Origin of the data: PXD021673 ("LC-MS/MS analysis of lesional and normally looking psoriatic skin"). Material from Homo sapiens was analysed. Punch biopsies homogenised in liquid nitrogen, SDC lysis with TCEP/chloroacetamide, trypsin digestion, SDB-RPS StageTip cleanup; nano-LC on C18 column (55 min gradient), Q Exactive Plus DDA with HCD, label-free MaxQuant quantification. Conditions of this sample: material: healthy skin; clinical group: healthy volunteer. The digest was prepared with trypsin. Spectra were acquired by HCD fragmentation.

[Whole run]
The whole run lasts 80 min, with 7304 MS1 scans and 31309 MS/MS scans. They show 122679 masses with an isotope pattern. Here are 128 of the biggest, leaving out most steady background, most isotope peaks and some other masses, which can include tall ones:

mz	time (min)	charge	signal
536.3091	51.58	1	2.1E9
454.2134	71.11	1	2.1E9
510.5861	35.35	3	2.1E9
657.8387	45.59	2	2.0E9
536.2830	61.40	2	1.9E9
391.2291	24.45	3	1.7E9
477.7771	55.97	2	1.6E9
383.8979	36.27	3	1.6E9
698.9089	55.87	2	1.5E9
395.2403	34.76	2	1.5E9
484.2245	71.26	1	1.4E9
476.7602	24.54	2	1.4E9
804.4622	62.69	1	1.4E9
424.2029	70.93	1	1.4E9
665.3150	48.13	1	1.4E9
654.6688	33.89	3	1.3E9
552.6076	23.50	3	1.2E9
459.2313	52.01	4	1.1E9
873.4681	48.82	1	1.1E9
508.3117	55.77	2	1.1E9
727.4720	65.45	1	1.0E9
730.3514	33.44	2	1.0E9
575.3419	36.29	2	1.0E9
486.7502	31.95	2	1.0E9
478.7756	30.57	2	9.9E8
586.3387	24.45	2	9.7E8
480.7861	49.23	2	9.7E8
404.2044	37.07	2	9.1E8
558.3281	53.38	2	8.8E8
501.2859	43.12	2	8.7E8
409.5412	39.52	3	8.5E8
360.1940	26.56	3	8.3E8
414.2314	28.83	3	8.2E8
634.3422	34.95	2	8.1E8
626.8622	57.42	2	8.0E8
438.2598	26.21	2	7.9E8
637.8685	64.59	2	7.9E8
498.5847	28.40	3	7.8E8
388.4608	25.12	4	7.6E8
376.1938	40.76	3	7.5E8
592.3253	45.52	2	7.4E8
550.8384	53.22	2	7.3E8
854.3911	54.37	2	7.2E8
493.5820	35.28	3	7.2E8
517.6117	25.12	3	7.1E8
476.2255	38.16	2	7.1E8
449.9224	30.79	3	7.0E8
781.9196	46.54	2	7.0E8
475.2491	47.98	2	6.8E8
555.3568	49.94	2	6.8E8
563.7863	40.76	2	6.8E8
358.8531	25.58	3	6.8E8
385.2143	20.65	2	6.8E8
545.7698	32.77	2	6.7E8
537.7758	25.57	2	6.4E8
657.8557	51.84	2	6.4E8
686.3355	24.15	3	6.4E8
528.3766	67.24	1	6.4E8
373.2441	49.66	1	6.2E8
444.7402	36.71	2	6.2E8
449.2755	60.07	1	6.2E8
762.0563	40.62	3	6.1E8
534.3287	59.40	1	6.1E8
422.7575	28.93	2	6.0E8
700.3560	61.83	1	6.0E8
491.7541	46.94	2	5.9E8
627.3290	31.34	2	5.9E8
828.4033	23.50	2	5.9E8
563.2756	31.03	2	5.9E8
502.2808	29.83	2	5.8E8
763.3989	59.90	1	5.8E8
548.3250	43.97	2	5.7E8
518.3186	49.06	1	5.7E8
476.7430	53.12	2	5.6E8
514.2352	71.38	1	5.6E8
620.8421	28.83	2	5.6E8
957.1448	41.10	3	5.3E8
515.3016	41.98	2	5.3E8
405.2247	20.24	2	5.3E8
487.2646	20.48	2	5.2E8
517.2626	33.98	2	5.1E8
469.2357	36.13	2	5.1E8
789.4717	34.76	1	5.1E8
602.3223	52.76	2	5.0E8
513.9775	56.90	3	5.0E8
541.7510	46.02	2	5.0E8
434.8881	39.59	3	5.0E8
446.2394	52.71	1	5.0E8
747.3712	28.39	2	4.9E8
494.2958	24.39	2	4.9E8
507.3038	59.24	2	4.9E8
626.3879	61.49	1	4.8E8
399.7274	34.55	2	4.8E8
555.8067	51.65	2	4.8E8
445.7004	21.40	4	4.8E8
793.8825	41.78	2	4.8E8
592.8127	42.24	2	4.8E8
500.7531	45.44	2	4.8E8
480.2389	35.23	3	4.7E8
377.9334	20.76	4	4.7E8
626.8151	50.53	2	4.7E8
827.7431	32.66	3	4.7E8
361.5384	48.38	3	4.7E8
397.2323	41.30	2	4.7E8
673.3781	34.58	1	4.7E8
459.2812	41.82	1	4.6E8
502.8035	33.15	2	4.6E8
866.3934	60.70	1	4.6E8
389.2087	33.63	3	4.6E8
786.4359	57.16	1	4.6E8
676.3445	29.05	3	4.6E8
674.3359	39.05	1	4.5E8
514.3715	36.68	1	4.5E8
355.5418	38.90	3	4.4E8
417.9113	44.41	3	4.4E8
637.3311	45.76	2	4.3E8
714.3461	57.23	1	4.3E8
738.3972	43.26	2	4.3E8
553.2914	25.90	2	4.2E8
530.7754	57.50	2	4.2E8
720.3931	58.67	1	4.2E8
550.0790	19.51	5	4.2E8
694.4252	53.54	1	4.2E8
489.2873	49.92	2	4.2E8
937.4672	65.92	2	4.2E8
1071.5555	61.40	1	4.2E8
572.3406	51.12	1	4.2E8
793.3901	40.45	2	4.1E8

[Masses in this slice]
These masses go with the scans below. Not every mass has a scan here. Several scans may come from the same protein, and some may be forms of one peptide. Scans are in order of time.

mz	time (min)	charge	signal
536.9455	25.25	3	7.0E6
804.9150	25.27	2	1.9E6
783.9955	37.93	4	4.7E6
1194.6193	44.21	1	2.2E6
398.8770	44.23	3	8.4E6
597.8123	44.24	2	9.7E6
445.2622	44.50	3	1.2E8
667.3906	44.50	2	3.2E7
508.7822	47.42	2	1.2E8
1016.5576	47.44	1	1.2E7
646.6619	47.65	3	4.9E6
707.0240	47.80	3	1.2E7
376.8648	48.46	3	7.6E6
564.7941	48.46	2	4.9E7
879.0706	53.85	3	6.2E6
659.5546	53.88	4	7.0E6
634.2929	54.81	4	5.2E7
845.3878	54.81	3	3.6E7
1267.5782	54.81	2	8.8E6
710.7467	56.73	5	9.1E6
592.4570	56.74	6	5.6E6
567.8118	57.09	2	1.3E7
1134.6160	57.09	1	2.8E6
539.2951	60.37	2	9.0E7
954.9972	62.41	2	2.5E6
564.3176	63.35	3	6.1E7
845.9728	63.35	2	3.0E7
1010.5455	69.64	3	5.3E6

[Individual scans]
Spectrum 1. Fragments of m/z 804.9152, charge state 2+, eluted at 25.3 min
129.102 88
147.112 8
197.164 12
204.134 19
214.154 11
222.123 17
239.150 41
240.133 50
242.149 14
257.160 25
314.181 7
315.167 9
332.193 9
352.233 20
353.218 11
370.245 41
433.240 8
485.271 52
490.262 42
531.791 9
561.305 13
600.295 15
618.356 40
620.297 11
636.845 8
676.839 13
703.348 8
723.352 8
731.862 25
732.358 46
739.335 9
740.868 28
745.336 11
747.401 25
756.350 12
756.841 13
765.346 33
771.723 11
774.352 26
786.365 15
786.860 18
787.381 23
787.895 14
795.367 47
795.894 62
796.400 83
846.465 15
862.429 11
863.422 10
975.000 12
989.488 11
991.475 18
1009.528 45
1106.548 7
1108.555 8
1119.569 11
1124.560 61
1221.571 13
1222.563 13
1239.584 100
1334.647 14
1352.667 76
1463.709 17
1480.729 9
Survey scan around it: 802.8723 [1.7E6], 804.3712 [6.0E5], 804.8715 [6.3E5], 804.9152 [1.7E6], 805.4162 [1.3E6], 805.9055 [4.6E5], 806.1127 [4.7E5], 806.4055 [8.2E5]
Annotation: 147.112 -> y1 | 204.134 -> y2 | 332.193 -> y3 | 433.240 -> y4 | 490.262 -> y5 | 618.356 -> y6 | 747.401 -> y7 | 846.465 -> y8 | 1009.528 -> y9 | 1124.560 -> y10 | 1239.584 -> y11 | 620.297 -> y11++ | 1352.667 -> y12 | 676.839 -> y12++ | 1480.729 -> y13 | 740.868 -> y13++ | 257.160 -> b2 | 370.245 -> b3 | 485.271 -> b4 | 600.295 -> b5 | 862.429 -> b7 | 991.475 -> b8 | 1119.569 -> b9 | 703.348 -> b12++ | 731.862 -> b13++ | 129.102 -> y1-H2O | 314.181 -> y3-H2O | 315.167 -> y3-NH3 | 1106.548 -> y10-H2O | 1221.571 -> y11-H2O | 1222.563 -> y11-NH3 | 1334.647 -> y12-H2O | 1463.709 -> y13-NH3 | 732.358 -> y13-NH3++ | 239.150 -> b2-H2O | 240.133 -> b2-NH3 | 352.233 -> b3-H2O | 353.218 -> b3-NH3 | 723.352 -> b13-NH3++ | 796.400 -> precursor-NH3++ | 214.154 -> int(QI-CO) | 242.149 -> int(QI)
Best hit: KQIN[Deamidated]DYVEKGTQGK
Conf.: 0.99
Competing matches: none in contention

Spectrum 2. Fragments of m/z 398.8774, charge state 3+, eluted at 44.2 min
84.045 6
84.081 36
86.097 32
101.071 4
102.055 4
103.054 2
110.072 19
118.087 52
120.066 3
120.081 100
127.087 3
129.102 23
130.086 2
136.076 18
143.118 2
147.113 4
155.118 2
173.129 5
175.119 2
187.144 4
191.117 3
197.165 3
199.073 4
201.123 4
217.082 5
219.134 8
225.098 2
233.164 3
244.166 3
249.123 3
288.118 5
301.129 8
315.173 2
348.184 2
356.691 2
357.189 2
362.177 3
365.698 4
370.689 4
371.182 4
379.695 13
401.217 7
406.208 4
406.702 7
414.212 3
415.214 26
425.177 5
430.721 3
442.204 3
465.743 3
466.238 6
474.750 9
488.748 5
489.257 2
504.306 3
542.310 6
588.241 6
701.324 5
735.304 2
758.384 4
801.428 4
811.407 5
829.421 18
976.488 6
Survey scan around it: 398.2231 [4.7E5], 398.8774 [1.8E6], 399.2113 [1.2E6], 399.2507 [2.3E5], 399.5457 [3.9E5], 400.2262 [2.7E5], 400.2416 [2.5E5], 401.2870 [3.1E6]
Annotation: 118.087 -> y1 | 219.134 -> y2 | 542.310 -> b4 | 315.173 -> b5++ | 758.384 -> b6 | 379.695 -> b6++ | 829.421 -> b7 | 415.214 -> b7++ | 976.488 -> b8 | 488.748 -> b8++ | 201.123 -> y2-H2O | 370.689 -> b6-H2O++ | 371.182 -> b6-NH3++ | 811.407 -> b7-H2O | 406.208 -> b7-H2O++ | 406.702 -> b7-NH3++ | 801.428 -> a7 | 199.073 -> int(SE-H2O) | 217.082 -> int(SE) | 225.098 -> int(HS) | 249.123 -> int(FT) | 288.118 -> int(SEA) | 301.129 -> int(YH) | 414.212 -> int(LYH) | 425.177 -> int(HSEA) | 84.045 -> imm E-H2O | 84.081 -> imm K-NH3 | 86.097 -> imm L/I | 102.055 -> imm E | 110.072 -> imm H | 120.081 -> imm F | 136.076 -> imm Y
Best hit: KLYHSEAFTV
Conf.: 0.99
Competing matches: none in contention

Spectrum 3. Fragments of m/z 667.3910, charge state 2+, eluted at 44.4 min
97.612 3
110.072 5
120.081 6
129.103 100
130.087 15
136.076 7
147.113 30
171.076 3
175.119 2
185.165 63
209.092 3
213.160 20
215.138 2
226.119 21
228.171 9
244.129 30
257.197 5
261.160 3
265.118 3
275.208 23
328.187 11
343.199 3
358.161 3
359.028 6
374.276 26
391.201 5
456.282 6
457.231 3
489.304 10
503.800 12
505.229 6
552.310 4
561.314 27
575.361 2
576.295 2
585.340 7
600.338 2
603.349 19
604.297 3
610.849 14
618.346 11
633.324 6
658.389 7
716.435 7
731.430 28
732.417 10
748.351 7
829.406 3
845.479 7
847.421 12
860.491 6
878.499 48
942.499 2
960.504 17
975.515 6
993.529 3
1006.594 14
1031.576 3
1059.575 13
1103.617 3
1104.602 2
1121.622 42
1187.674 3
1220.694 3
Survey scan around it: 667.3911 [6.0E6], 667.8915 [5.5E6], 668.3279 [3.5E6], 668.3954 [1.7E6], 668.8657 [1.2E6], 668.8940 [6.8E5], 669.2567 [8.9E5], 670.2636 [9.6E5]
Annotation: 147.113 -> y1 | 275.208 -> y2 | 374.276 -> y3 | 489.304 -> y4 | 618.346 -> y5 | 731.430 -> y6 | 878.499 -> y7 | 1006.594 -> y8 | 503.800 -> y8++ | 1121.622 -> y9 | 561.314 -> y9++ | 1220.694 -> y10 | 610.849 -> y10++ | 213.160 -> b2 | 328.187 -> b3 | 456.282 -> b4 | 603.349 -> b5 | 716.435 -> b6 | 845.479 -> b7 | 960.504 -> b8 | 1059.575 -> b9 | 1187.674 -> b10 | 129.103 -> y1-H2O | 130.087 -> y1-NH3 | 257.197 -> y2-H2O | 600.338 -> y5-H2O | 860.491 -> y7-H2O | 1103.617 -> y9-H2O | 1104.602 -> y9-NH3 | 552.310 -> y9-H2O++ | 585.340 -> b5-H2O | 942.499 -> b8-H2O | 185.165 -> a2 | 1031.576 -> a9 | 658.389 -> precursor-H2O++ | 228.171 -> int(VK) | 244.129 -> int(DK) | 261.160 -> int(FL) | 343.199 -> int(VDK) | 358.161 -> int(LED) | 391.201 -> int(DKF) | 457.231 -> int(LEDV) | 505.229 -> int(FLED) | 120.081 -> imm F
Best hit: LVDKFLEDVKK
Conf.: 0.99
Competing matches: none in contention

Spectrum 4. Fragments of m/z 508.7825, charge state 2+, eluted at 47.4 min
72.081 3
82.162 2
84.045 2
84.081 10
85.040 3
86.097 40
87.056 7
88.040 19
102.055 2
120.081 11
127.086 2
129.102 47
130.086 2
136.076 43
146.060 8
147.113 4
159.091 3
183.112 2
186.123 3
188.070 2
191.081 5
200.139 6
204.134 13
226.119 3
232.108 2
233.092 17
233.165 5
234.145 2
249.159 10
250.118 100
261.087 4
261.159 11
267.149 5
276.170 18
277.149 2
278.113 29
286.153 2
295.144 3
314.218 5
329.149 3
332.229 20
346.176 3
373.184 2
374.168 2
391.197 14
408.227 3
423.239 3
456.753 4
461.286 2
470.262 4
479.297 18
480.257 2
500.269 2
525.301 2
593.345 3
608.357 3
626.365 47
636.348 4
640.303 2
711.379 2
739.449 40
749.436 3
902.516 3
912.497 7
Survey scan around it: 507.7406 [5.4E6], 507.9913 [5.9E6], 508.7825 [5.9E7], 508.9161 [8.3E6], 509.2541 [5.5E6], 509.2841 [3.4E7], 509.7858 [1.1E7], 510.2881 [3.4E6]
Annotation: 147.113 -> y1 | 204.134 -> y2 | 332.229 -> y3 | 479.297 -> y4 | 626.365 -> y5 | 739.449 -> y6 | 902.516 -> y7 | 278.113 -> b2 | 391.197 -> b3 | 129.102 -> y1-H2O | 130.086 -> y1-NH3 | 186.123 -> y2-H2O | 314.218 -> y3-H2O | 461.286 -> y4-H2O | 261.087 -> b2-NH3 | 373.184 -> b3-H2O | 374.168 -> b3-NH3 | 87.056 -> a1 | 250.118 -> a2 | 500.269 -> precursor-NH3++ | 233.165 -> int(IF-CO) | 261.159 -> int(IF) | 267.149 -> int(FF-CO) | 276.170 -> int(FK) | 295.144 -> int(FF) | 408.227 -> int(IFF) | 423.239 -> int(FFK) | 480.257 -> int(FFKG) | 84.081 -> imm K-NH3 | 86.097 -> imm L/I | 120.081 -> imm F | 136.076 -> imm Y
Best hit: NYIFFKGK
Conf.: 0.99
Competing matches: none in contention

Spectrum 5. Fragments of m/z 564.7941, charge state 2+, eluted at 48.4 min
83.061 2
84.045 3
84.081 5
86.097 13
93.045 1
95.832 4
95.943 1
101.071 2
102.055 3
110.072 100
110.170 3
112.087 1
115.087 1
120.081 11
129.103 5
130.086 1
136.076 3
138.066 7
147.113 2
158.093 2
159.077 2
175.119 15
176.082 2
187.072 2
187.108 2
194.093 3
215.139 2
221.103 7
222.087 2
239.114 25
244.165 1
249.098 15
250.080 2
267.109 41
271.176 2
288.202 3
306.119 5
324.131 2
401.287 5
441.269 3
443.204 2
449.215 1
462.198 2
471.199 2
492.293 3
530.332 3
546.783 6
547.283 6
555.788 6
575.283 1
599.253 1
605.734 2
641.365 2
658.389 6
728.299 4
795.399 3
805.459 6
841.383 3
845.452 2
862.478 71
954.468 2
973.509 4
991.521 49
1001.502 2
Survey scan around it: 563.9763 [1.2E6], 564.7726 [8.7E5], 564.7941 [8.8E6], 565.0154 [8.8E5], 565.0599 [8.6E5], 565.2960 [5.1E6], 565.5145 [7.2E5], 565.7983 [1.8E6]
Annotation: 175.119 -> y1 | 288.202 -> y2 | 401.287 -> y3 | 530.332 -> y4 | 658.389 -> y5 | 805.459 -> y6 | 862.478 -> y7 | 991.521 -> y8 | 267.109 -> b2 | 324.131 -> b3 | 471.199 -> b4 | 599.253 -> b5 | 728.299 -> b6 | 841.383 -> b7 | 954.468 -> b8 | 158.093 -> y1-NH3 | 271.176 -> y2-NH3 | 641.365 -> y5-NH3 | 845.452 -> y7-NH3 | 973.509 -> y8-H2O | 249.098 -> b2-H2O | 306.119 -> b3-H2O | 239.114 -> a2 | 443.204 -> a4 | 555.788 -> precursor-H2O++ | 159.077 -> int(EG-CO) | 187.072 -> int(EG) | 462.198 -> int(EGFQ) | 84.045 -> imm E-H2O | 86.097 -> imm L/I | 101.071 -> imm Q | 102.055 -> imm E | 110.072 -> imm H | 112.087 -> imm R-NH3 | 120.081 -> imm F
Best hit: HEGFQELLR
Conf.: 0.99
Competing matches: none in contention

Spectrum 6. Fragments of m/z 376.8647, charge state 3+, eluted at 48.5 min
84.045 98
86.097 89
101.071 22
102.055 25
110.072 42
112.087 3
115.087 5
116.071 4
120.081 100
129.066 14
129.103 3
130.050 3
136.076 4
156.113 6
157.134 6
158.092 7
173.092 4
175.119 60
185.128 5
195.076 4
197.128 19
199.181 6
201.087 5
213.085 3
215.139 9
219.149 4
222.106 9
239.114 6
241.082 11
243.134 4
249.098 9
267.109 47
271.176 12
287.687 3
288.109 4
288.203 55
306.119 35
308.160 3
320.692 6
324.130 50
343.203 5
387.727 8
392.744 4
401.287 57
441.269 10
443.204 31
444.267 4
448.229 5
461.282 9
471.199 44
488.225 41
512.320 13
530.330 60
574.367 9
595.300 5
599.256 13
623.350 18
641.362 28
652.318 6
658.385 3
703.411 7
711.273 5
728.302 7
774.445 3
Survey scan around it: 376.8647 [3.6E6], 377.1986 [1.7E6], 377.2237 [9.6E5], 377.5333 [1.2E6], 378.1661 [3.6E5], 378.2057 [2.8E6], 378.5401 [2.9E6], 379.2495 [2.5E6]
Same neutral mass as scan 5, at another charge and at about the same time. The peaks in common include scan 5's b4, b5, b6, y1, y2, y3, y4 and y5.
Annotation: 175.119 -> y1 | 288.203 -> y2 | 401.287 -> y3 | 530.330 -> y4 | 658.385 -> y5 | 267.109 -> b2 | 324.130 -> b3 | 471.199 -> b4 | 599.256 -> b5 | 728.302 -> b6 | 158.092 -> y1-NH3 | 271.176 -> y2-NH3 | 512.320 -> y4-H2O | 641.362 -> y5-NH3 | 320.692 -> y5-H2O++ | 249.098 -> b2-H2O | 306.119 -> b3-H2O | 711.273 -> b6-NH3 | 239.114 -> a2 | 443.204 -> a4 | 215.139 -> int(EL-CO) | 243.134 -> int(EL) | 84.045 -> imm E-H2O | 86.097 -> imm L/I | 101.071 -> imm Q | 102.055 -> imm E | 110.072 -> imm H | 112.087 -> imm R-NH3 | 120.081 -> imm F
Best hit: HEGFQELLR
Conf.: 0.99
Competing matches: none in contention

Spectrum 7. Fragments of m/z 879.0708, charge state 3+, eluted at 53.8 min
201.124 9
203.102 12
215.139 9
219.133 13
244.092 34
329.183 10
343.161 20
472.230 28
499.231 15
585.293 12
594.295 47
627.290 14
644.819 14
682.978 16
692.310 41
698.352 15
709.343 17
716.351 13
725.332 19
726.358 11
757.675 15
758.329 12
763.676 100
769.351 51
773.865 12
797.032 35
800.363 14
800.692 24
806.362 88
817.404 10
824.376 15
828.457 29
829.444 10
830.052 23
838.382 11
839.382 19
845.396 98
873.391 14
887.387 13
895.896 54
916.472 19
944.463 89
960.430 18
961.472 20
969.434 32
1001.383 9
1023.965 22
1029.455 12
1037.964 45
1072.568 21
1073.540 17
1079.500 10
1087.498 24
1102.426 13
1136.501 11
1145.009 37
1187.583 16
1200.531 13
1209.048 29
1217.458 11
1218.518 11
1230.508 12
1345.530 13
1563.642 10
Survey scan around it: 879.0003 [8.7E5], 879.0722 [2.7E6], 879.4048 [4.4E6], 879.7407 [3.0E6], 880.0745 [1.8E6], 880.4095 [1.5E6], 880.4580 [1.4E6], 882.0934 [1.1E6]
Annotation: 219.133 -> y2 | 698.352 -> y6 | 960.430 -> y8 | 1218.518 -> y10 | 1563.642 -> y13 | 472.230 -> b3 | 716.351 -> b5 | 845.396 -> b6 | 944.463 -> b7 | 1072.568 -> b8 | 1187.583 -> b9 | 594.295 -> b9++ | 644.819 -> b10++ | 709.343 -> b11++ | 773.865 -> b12++ | 838.382 -> b13++ | 895.896 -> b14++ | 969.434 -> b15++ | 1037.964 -> b16++ | 1087.498 -> b17++ | 1145.009 -> b18++ | 1209.048 -> b19++ | 201.124 -> y2-H2O | 329.183 -> y3-H2O | 1200.531 -> y10-H2O | 585.293 -> b9-H2O++ | 887.387 -> b14-NH3++ | 1029.455 -> b16-NH3++ | 1136.501 -> b18-NH3++ | 817.404 -> a6 | 916.472 -> a7 | 873.391 -> precursor-NH3+++ | 244.092 -> int(DQ) | 343.161 -> int(VDQ) | 499.231 -> int(DFHV)
Best hit: WERPFEVKDTEEEDFHVDQVT
Conf.: 0.99
Competing matches: none in contention

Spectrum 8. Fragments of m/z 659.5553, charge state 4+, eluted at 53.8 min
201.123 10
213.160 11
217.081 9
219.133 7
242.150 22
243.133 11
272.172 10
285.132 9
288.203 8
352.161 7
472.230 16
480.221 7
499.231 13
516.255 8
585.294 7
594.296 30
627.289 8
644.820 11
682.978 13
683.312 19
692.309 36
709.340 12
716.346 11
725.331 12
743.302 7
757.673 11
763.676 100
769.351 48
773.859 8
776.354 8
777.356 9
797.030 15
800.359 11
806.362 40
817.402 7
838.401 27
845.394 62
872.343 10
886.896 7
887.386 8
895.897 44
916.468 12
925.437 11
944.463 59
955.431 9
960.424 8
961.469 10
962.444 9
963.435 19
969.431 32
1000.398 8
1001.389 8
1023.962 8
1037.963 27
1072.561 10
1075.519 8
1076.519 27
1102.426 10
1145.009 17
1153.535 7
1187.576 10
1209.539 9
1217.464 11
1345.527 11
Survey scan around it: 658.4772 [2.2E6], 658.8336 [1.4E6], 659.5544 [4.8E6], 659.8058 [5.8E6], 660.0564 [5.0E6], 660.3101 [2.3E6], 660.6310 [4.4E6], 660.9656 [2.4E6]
The same neutral mass as scan 7, at another charge and at about the same time. The peaks in common include that scan's b10++, b11++, b12++, b14++, b15++, b16++, b18++ and y2.
Annotation: 219.133 -> y2 | 472.230 -> b3 | 716.346 -> b5 | 845.394 -> b6 | 944.463 -> b7 | 1072.561 -> b8 | 1187.576 -> b9 | 594.296 -> b9++ | 644.820 -> b10++ | 709.340 -> b11++ | 773.859 -> b12++ | 895.897 -> b14++ | 969.431 -> b15++ | 1037.963 -> b16++ | 692.309 -> b16+++ | 725.331 -> b17+++ | 1145.009 -> b18++ | 763.676 -> b18+++ | 806.362 -> b19+++ | 201.123 -> y2-H2O | 585.294 -> b9-H2O++ | 886.896 -> b14-H2O++ | 887.386 -> b14-NH3++ | 817.402 -> a6 | 916.468 -> a7 | 217.081 -> int(DT) | 285.132 -> int(FH) | 352.161 -> int(HVD) | 480.221 -> int(HVDQ) | 499.231 -> int(DFHV)
Best hit: WERPFEVKDTEEEDFHVDQVT
Conf.: 0.99
Competing matches: none in contention

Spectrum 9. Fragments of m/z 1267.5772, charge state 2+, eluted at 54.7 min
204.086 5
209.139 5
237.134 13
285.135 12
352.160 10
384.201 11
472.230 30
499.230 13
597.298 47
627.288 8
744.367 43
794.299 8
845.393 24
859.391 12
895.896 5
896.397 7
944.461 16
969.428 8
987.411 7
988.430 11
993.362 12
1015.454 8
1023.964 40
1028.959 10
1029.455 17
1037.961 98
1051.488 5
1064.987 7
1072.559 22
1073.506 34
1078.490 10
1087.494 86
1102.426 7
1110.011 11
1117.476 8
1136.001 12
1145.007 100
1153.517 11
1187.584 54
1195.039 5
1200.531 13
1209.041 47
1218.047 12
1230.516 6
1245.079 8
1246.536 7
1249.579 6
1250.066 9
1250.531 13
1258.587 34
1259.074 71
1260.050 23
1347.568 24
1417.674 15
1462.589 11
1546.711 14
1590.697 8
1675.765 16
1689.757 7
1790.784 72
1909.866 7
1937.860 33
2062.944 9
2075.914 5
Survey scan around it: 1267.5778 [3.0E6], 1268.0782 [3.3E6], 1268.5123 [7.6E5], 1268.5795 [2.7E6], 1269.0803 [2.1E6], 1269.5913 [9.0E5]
Relative to scan 7, this peptide measures about 101.05 Da lighter. The peaks in common include that scan's b8, b9, b14++, b15++, b16++, b17++, b18++ and b19++. Shifted by that mass: that scan's y6 to 597.298 (y5 here), y8 to 859.391 (y7 here), y10 to 1117.476 (y9 here), y13 to 1462.589 (y12 here).
Annotation: 597.298 -> y5 | 744.367 -> y6 | 859.391 -> y7 | 988.430 -> y8 | 1117.476 -> y9 | 1347.568 -> y11 | 1462.589 -> y12 | 1590.697 -> y13 | 1689.757 -> y14 | 1110.011 -> y18++ | 472.230 -> b3 | 845.393 -> b6 | 944.461 -> b7 | 1072.559 -> b8 | 1187.584 -> b9 | 1417.674 -> b11 | 1546.711 -> b12 | 1675.765 -> b13 | 1790.784 -> b14 | 895.896 -> b14++ | 1937.860 -> b15 | 969.428 -> b15++ | 1037.961 -> b16++ | 1087.494 -> b17++ | 1145.007 -> b18++ | 1209.041 -> b19++ | 1028.959 -> b16-H2O++ | 1029.455 -> b16-NH3++ | 1078.490 -> b17-H2O++ | 1136.001 -> b18-H2O++ | 1200.531 -> b19-NH3++ | 1909.866 -> a15 | 1259.074 -> precursor-NH3++ | 209.139 -> int(HV-CO) | 237.134 -> int(HV) | 285.135 -> int(FH) | 352.160 -> int(HVD) | 384.201 -> int(FHV) | 499.230 -> int(DFHV) | 896.397 -> b14++ iso1
Best hit: WERPFEVKDTEEEDFHVDQV
Conf.: 0.99
Competing matches: none in contention

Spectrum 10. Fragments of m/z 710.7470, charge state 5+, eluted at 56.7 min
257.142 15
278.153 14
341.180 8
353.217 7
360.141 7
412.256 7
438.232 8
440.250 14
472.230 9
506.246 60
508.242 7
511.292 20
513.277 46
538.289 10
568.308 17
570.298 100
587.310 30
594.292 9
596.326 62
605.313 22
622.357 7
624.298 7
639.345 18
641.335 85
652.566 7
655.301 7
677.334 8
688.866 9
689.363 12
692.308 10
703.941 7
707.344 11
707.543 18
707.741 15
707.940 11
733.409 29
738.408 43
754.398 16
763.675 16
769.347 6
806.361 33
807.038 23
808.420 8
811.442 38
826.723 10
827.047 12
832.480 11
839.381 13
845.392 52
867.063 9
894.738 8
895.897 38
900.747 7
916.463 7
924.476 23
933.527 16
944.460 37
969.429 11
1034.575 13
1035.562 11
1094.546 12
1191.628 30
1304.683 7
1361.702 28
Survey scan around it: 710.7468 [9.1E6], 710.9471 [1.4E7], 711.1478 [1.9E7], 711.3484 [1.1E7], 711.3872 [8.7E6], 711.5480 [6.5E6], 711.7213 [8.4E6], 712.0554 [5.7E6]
Relative to scan 8, this peptide measures about 914.51 Da heavier. Shared peaks include that scan's b6, b7, b9++, b14++, b15++, b16+++, b18+++ and b19+++.
Annotation: 278.153 -> y2 | 506.246 -> y4 | 605.313 -> y5 | 733.409 -> y6 | 832.480 -> y7 | 933.527 -> y8 | 1034.575 -> y9 | 688.866 -> y12++ | 538.289 -> y14+++ | 587.310 -> y15+++ | 826.723 -> y21+++ | 472.230 -> b3 | 845.392 -> b6 | 944.460 -> b7 | 594.292 -> b9++ | 895.897 -> b14++ | 969.429 -> b15++ | 692.308 -> b16+++ | 763.675 -> b18+++ | 806.361 -> b19+++ | 839.381 -> b20+++ | 916.463 -> a7 | 707.344 -> precursor-NH3^5 | 360.141 -> int(TEE) | 689.363 -> y12++ iso1 | 707.543 -> precursor-NH3^5 iso1 | 707.741 -> precursor-NH3^5 iso2 | 707.940 -> precursor-NH3^5 iso3
Best hit: WERPFEVKDTEEEDFHVDQVTTVKVPMMK
Conf.: 0.99
Competing matches: none in contention

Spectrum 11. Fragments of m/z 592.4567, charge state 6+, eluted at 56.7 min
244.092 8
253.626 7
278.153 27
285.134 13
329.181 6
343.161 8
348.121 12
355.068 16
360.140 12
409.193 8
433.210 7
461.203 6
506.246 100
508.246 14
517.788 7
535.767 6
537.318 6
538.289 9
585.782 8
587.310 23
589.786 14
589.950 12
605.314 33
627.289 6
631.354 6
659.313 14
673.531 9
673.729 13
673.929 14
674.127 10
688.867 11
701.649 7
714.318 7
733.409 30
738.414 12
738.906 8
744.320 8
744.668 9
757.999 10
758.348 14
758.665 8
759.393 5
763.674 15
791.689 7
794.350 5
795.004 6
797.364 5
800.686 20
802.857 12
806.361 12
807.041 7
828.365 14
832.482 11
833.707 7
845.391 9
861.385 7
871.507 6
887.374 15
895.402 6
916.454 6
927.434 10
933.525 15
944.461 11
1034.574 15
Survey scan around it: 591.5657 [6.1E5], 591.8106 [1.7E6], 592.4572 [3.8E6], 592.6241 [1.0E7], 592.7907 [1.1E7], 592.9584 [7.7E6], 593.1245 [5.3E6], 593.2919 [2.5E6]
Same neutral mass as scan 10, in a different charge state and at about the same time. Recurring here: scan 10's y5, y6, y7, y8, y9, y12++, y14+++ and y15+++.
Annotation: 278.153 -> y2 | 409.193 -> y3 | 506.246 -> y4 | 253.626 -> y4++ | 605.314 -> y5 | 733.409 -> y6 | 832.482 -> y7 | 933.525 -> y8 | 1034.574 -> y9 | 517.788 -> y9++ | 631.354 -> y11++ | 688.867 -> y12++ | 538.289 -> y14+++ | 587.310 -> y15+++ | 845.391 -> b6 | 944.461 -> b7 | 763.674 -> b18+++ | 806.361 -> b19+++ | 828.365 -> b6-NH3 | 927.434 -> b7-NH3 | 585.782 -> b9-NH3++ | 887.374 -> b14-NH3++ | 244.092 -> int(DQ) | 285.134 -> int(FH) | 329.181 -> int(QVT) | 343.161 -> int(VDQ) | 360.140 -> int(TEE)
Best hit: WERPFEVKDTEEEDFHVDQVTTVKVPMMK
Conf.: 0.99
Competing matches: none in contention

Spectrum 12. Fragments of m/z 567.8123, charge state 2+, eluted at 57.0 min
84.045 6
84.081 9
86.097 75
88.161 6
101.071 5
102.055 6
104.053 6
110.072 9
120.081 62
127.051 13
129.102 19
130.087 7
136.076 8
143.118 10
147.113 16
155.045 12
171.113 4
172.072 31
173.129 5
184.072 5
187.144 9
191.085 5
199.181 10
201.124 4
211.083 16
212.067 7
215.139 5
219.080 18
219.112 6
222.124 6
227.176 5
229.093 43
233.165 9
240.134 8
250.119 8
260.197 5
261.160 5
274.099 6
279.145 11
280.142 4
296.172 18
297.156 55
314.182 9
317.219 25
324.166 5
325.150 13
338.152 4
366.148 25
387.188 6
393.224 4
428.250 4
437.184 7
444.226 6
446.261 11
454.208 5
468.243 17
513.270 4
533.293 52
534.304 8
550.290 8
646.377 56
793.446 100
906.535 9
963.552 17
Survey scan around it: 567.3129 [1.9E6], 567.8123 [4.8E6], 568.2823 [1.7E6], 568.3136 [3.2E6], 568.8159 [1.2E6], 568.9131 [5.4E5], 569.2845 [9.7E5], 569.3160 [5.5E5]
Annotation: 147.113 -> y1 | 260.197 -> y2 | 317.219 -> y3 | 446.261 -> y4 | 533.293 -> y5 | 646.377 -> y6 | 793.446 -> y7 | 906.535 -> y8 | 963.552 -> y9 | 172.072 -> b2 | 229.093 -> b3 | 129.102 -> y1-H2O | 130.087 -> y1-NH3 | 428.250 -> y4-H2O | 155.045 -> b2-NH3 | 211.083 -> b3-H2O | 212.067 -> b3-NH3 | 324.166 -> b4-H2O | 325.150 -> b4-NH3 | 143.118 -> int(GL-CO) | 171.113 -> int(GL) | 173.129 -> int(LS-CO) | 201.124 -> int(LS) | 233.165 -> int(LF-CO) | 261.160 -> int(LF) | 387.188 -> int(LSEG) | 84.045 -> imm E-H2O | 84.081 -> imm K-NH3 | 86.097 -> imm L/I | 102.055 -> imm E | 120.081 -> imm F
Best hit: GNGLFLSEGLK
Conf.: 0.99
Competing matches: none in contention

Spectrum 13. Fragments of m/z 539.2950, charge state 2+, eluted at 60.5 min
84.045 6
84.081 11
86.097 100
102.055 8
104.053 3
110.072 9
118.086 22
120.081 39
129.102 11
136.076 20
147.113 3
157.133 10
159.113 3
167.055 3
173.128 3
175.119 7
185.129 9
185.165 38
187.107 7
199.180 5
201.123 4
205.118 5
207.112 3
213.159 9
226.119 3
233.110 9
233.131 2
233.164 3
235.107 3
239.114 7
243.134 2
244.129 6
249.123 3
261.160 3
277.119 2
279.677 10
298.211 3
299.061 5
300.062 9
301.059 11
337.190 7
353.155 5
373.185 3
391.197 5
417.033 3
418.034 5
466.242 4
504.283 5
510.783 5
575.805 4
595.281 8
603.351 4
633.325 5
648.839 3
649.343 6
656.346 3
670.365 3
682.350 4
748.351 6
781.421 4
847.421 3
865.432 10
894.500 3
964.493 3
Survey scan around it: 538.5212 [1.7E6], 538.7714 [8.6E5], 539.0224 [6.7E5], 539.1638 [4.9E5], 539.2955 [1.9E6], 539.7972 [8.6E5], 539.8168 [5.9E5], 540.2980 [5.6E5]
Relative to scan 3, this peptide measures about 256.19 Da lighter. Recurring here: that scan's b2 and b5. Shifted by that mass: that scan's y3 to 118.086 (y1 here), y4 to 233.110 (y2 here), y9 to 865.432 (y7 here), y10 to 964.493 (y8 here).
Annotation: 118.086 -> y1 | 233.110 -> y2 | 865.432 -> y7 | 964.493 -> y8 | 213.159 -> b2 | 603.351 -> b5 | 847.421 -> y7-H2O | 185.165 -> a2 | 233.164 -> int(FL-CO) | 243.134 -> int(LE) | 244.129 -> int(DK) | 261.160 -> int(FL) | 391.197 -> int(DKF) | 504.283 -> int(DKFL) | 84.045 -> imm E-H2O | 84.081 -> imm K-NH3 | 86.097 -> imm L/I | 102.055 -> imm E | 120.081 -> imm F
Best hit: LVDKFLEDV
Conf.: 0.60
Competing matches: none in contention

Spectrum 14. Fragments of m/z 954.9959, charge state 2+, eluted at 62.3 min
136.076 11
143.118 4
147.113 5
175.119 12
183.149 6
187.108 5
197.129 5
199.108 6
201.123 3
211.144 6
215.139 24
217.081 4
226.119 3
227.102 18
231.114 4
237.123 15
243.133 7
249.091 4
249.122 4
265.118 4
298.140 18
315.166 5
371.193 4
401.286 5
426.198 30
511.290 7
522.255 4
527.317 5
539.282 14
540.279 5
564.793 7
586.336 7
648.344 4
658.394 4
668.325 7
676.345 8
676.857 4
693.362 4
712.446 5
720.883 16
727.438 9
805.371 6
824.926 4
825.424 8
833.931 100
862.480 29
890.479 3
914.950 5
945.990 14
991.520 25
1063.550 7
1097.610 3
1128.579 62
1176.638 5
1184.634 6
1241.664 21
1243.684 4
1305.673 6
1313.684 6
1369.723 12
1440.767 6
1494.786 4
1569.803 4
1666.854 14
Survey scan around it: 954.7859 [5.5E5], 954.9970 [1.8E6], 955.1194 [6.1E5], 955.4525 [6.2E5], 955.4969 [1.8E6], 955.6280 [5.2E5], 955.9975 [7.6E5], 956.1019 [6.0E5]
Against scan 5, this peptide measures about 780.40 Da heavier. Shared peaks include scan 5's y1, y3, y5, y7 and y8.
Annotation: 175.119 -> y1 | 401.286 -> y3 | 658.394 -> y5 | 862.480 -> y7 | 991.520 -> y8 | 1128.579 -> y9 | 564.793 -> y9++ | 1241.664 -> y10 | 1369.723 -> y11 | 1440.767 -> y12 | 720.883 -> y12++ | 1569.803 -> y13 | 1666.854 -> y14 | 833.931 -> y14++ | 890.479 -> y15++ | 243.133 -> b2 | 668.325 -> b6 | 676.857 -> y11-NH3++ | 824.926 -> y14-H2O++ | 825.424 -> y14-NH3++ | 522.255 -> b5-H2O | 215.139 -> a2 | 945.990 -> precursor-H2O++ | 183.149 -> int(IP-CO) | 199.108 -> int(PE-CO) | 211.144 -> int(IP) | 227.102 -> int(PE) | 298.140 -> int(PEA) | 371.193 -> int(QEL) | 426.198 -> int(PEAQ) | 539.282 -> int(PEAQI) | 676.345 -> int(PEAQIH)
Best hit: EIPEAQIHEGFQELLR
Conf.: 0.99
Competing matches: none in contention

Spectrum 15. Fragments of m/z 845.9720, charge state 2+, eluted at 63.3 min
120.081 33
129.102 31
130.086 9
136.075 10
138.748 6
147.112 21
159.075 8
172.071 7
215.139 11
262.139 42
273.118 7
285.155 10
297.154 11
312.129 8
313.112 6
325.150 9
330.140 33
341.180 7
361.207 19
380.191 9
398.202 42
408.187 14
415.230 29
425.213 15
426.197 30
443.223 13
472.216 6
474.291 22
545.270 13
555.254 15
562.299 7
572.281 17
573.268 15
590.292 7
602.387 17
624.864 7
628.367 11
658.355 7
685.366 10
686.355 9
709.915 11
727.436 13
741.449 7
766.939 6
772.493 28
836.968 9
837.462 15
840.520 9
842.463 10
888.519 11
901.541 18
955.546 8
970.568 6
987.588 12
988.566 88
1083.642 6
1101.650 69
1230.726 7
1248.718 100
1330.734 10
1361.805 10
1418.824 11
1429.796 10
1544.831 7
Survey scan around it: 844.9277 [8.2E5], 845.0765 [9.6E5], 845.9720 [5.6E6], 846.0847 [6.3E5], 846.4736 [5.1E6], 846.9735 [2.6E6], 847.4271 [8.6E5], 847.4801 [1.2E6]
Annotation: 147.112 -> y1 | 262.139 -> y2 | 361.207 -> y3 | 474.291 -> y4 | 602.387 -> y5 | 772.493 -> y7 | 901.541 -> y8 | 988.566 -> y9 | 1101.650 -> y10 | 1248.718 -> y11 | 624.864 -> y11++ | 1361.805 -> y12 | 1418.824 -> y13 | 709.915 -> y13++ | 766.939 -> y14++ | 159.075 -> b2 | 273.118 -> b3 | 330.140 -> b4 | 443.223 -> b5 | 590.292 -> b6 | 1330.734 -> b13 | 1429.796 -> b14 | 1544.831 -> b15 | 129.102 -> y1-H2O | 130.086 -> y1-NH3 | 1083.642 -> y10-H2O | 312.129 -> b4-H2O | 313.112 -> b4-NH3 | 425.213 -> b5-H2O | 426.197 -> b5-NH3 | 572.281 -> b6-H2O | 573.268 -> b6-NH3 | 685.366 -> b7-H2O | 686.355 -> b7-NH3 | 415.230 -> a5 | 562.299 -> a6 | 836.968 -> precursor-H2O++ | 837.462 -> precursor-NH3++ | 172.071 -> int(GN) | 285.155 -> int(NGL) | 120.081 -> imm F
Best hit: TGNGLFLSEGLKLVDK
Conf.: 0.99
Competing matches: none in contention

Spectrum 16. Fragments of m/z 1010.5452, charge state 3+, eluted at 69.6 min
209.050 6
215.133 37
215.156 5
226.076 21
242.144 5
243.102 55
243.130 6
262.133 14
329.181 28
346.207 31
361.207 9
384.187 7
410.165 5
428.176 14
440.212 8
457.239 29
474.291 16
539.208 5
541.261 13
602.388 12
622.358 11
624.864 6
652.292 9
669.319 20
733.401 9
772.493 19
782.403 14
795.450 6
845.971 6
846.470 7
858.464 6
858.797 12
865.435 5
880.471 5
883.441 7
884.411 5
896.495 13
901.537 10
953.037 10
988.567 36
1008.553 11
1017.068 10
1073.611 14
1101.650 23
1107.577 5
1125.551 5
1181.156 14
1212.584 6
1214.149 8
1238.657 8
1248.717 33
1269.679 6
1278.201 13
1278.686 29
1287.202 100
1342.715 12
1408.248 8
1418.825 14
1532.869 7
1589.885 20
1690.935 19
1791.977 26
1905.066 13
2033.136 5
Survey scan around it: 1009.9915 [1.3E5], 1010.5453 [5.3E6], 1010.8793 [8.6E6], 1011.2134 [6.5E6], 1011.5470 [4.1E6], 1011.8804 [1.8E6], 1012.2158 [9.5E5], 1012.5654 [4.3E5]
Relative to scan 15, the neutral mass is about 1338.68 Da heavier. Shared peaks include that scan's y5, y7, y8, y9, y10, y11, y11++ and y13.
Annotation: 361.207 -> y3 | 474.291 -> y4 | 602.388 -> y5 | 772.493 -> y7 | 901.537 -> y8 | 988.567 -> y9 | 1101.650 -> y10 | 1248.717 -> y11 | 624.864 -> y11++ | 1418.825 -> y13 | 1532.869 -> y14 | 1589.885 -> y15 | 795.450 -> y15++ | 1690.935 -> y16 | 845.971 -> y16++ | 1791.977 -> y17 | 896.495 -> y17++ | 1905.066 -> y18 | 953.037 -> y18++ | 2033.136 -> y19 | 1017.068 -> y19++ | 1073.611 -> y20++ | 1181.156 -> y22++ | 1287.202 -> y24++ | 1408.248 -> y26++ | 329.181 -> b3 | 457.239 -> b4 | 669.319 -> b6 | 884.411 -> b8 | 1125.551 -> b10 | 1008.553 -> y19-NH3++ | 1278.201 -> y24-H2O++ | 1342.715 -> y25-NH3++ | 440.212 -> b4-NH3 | 652.292 -> b6-NH3 | 428.176 -> int(QPDS) | 541.261 -> int(PDSQL) | 846.470 -> y16++ iso1
Best hit: TLNQPDSQLQLTTGNGLFLSEGLKLVDK
Conf.: 0.99
Competing matches: none in contention

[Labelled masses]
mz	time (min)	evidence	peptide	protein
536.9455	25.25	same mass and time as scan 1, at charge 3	KQIN[Deamidated]DYVEKGTQGK	SERPINA1
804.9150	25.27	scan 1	KQIN[Deamidated]DYVEKGTQGK	SERPINA1
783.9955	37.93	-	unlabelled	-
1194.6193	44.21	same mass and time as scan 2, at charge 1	KLYHSEAFTV	SERPINA1
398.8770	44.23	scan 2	KLYHSEAFTV	SERPINA1
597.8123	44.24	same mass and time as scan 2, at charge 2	KLYHSEAFTV	SERPINA1
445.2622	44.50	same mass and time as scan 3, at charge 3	LVDKFLEDVKK	SERPINA1
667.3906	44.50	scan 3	LVDKFLEDVKK	SERPINA1
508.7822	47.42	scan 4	NYIFFKGK	SERPINA1
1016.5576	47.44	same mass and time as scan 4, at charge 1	NYIFFKGK	SERPINA1
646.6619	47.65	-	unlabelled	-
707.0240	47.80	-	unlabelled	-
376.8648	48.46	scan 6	HEGFQELLR	SERPINA1
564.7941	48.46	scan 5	HEGFQELLR	SERPINA1
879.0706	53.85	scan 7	WERPFEVKDTEEEDFHVDQVT	SERPINA1
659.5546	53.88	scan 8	WERPFEVKDTEEEDFHVDQVT	SERPINA1
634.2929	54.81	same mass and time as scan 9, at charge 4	WERPFEVKDTEEEDFHVDQV	SERPINA1
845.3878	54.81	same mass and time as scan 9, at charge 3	WERPFEVKDTEEEDFHVDQV	SERPINA1
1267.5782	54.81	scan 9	WERPFEVKDTEEEDFHVDQV	SERPINA1
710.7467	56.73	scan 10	WERPFEVKDTEEEDFHVDQVTTVKVPMMK	SERPINA1
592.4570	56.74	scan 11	WERPFEVKDTEEEDFHVDQVTTVKVPMMK	SERPINA1
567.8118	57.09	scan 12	GNGLFLSEGLK	SERPINA1
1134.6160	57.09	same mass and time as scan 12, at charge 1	GNGLFLSEGLK	SERPINA1
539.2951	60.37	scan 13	LVDKFLEDV (uncertain)	SERPINA1, if the peptide is right
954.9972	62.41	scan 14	EIPEAQIHEGFQELLR	SERPINA1
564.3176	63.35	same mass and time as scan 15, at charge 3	TGNGLFLSEGLKLVDK	SERPINA1
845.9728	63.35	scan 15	TGNGLFLSEGLKLVDK	SERPINA1
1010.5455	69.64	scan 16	TLNQPDSQLQLTTGNGLFLSEGLKLVDK	SERPINA1

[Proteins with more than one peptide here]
- Scans 1, 2, 3, 4, 5, 6, 7, 8, 9, 10, 11, 12, 14, 15 and 16: 12 peptides of Alpha-1-antitrypsin (SERPINA1, P01009). These scans cover residues 110-169, 179-192 and 210-246 of its 418 residues. Scan 13 may belong here too.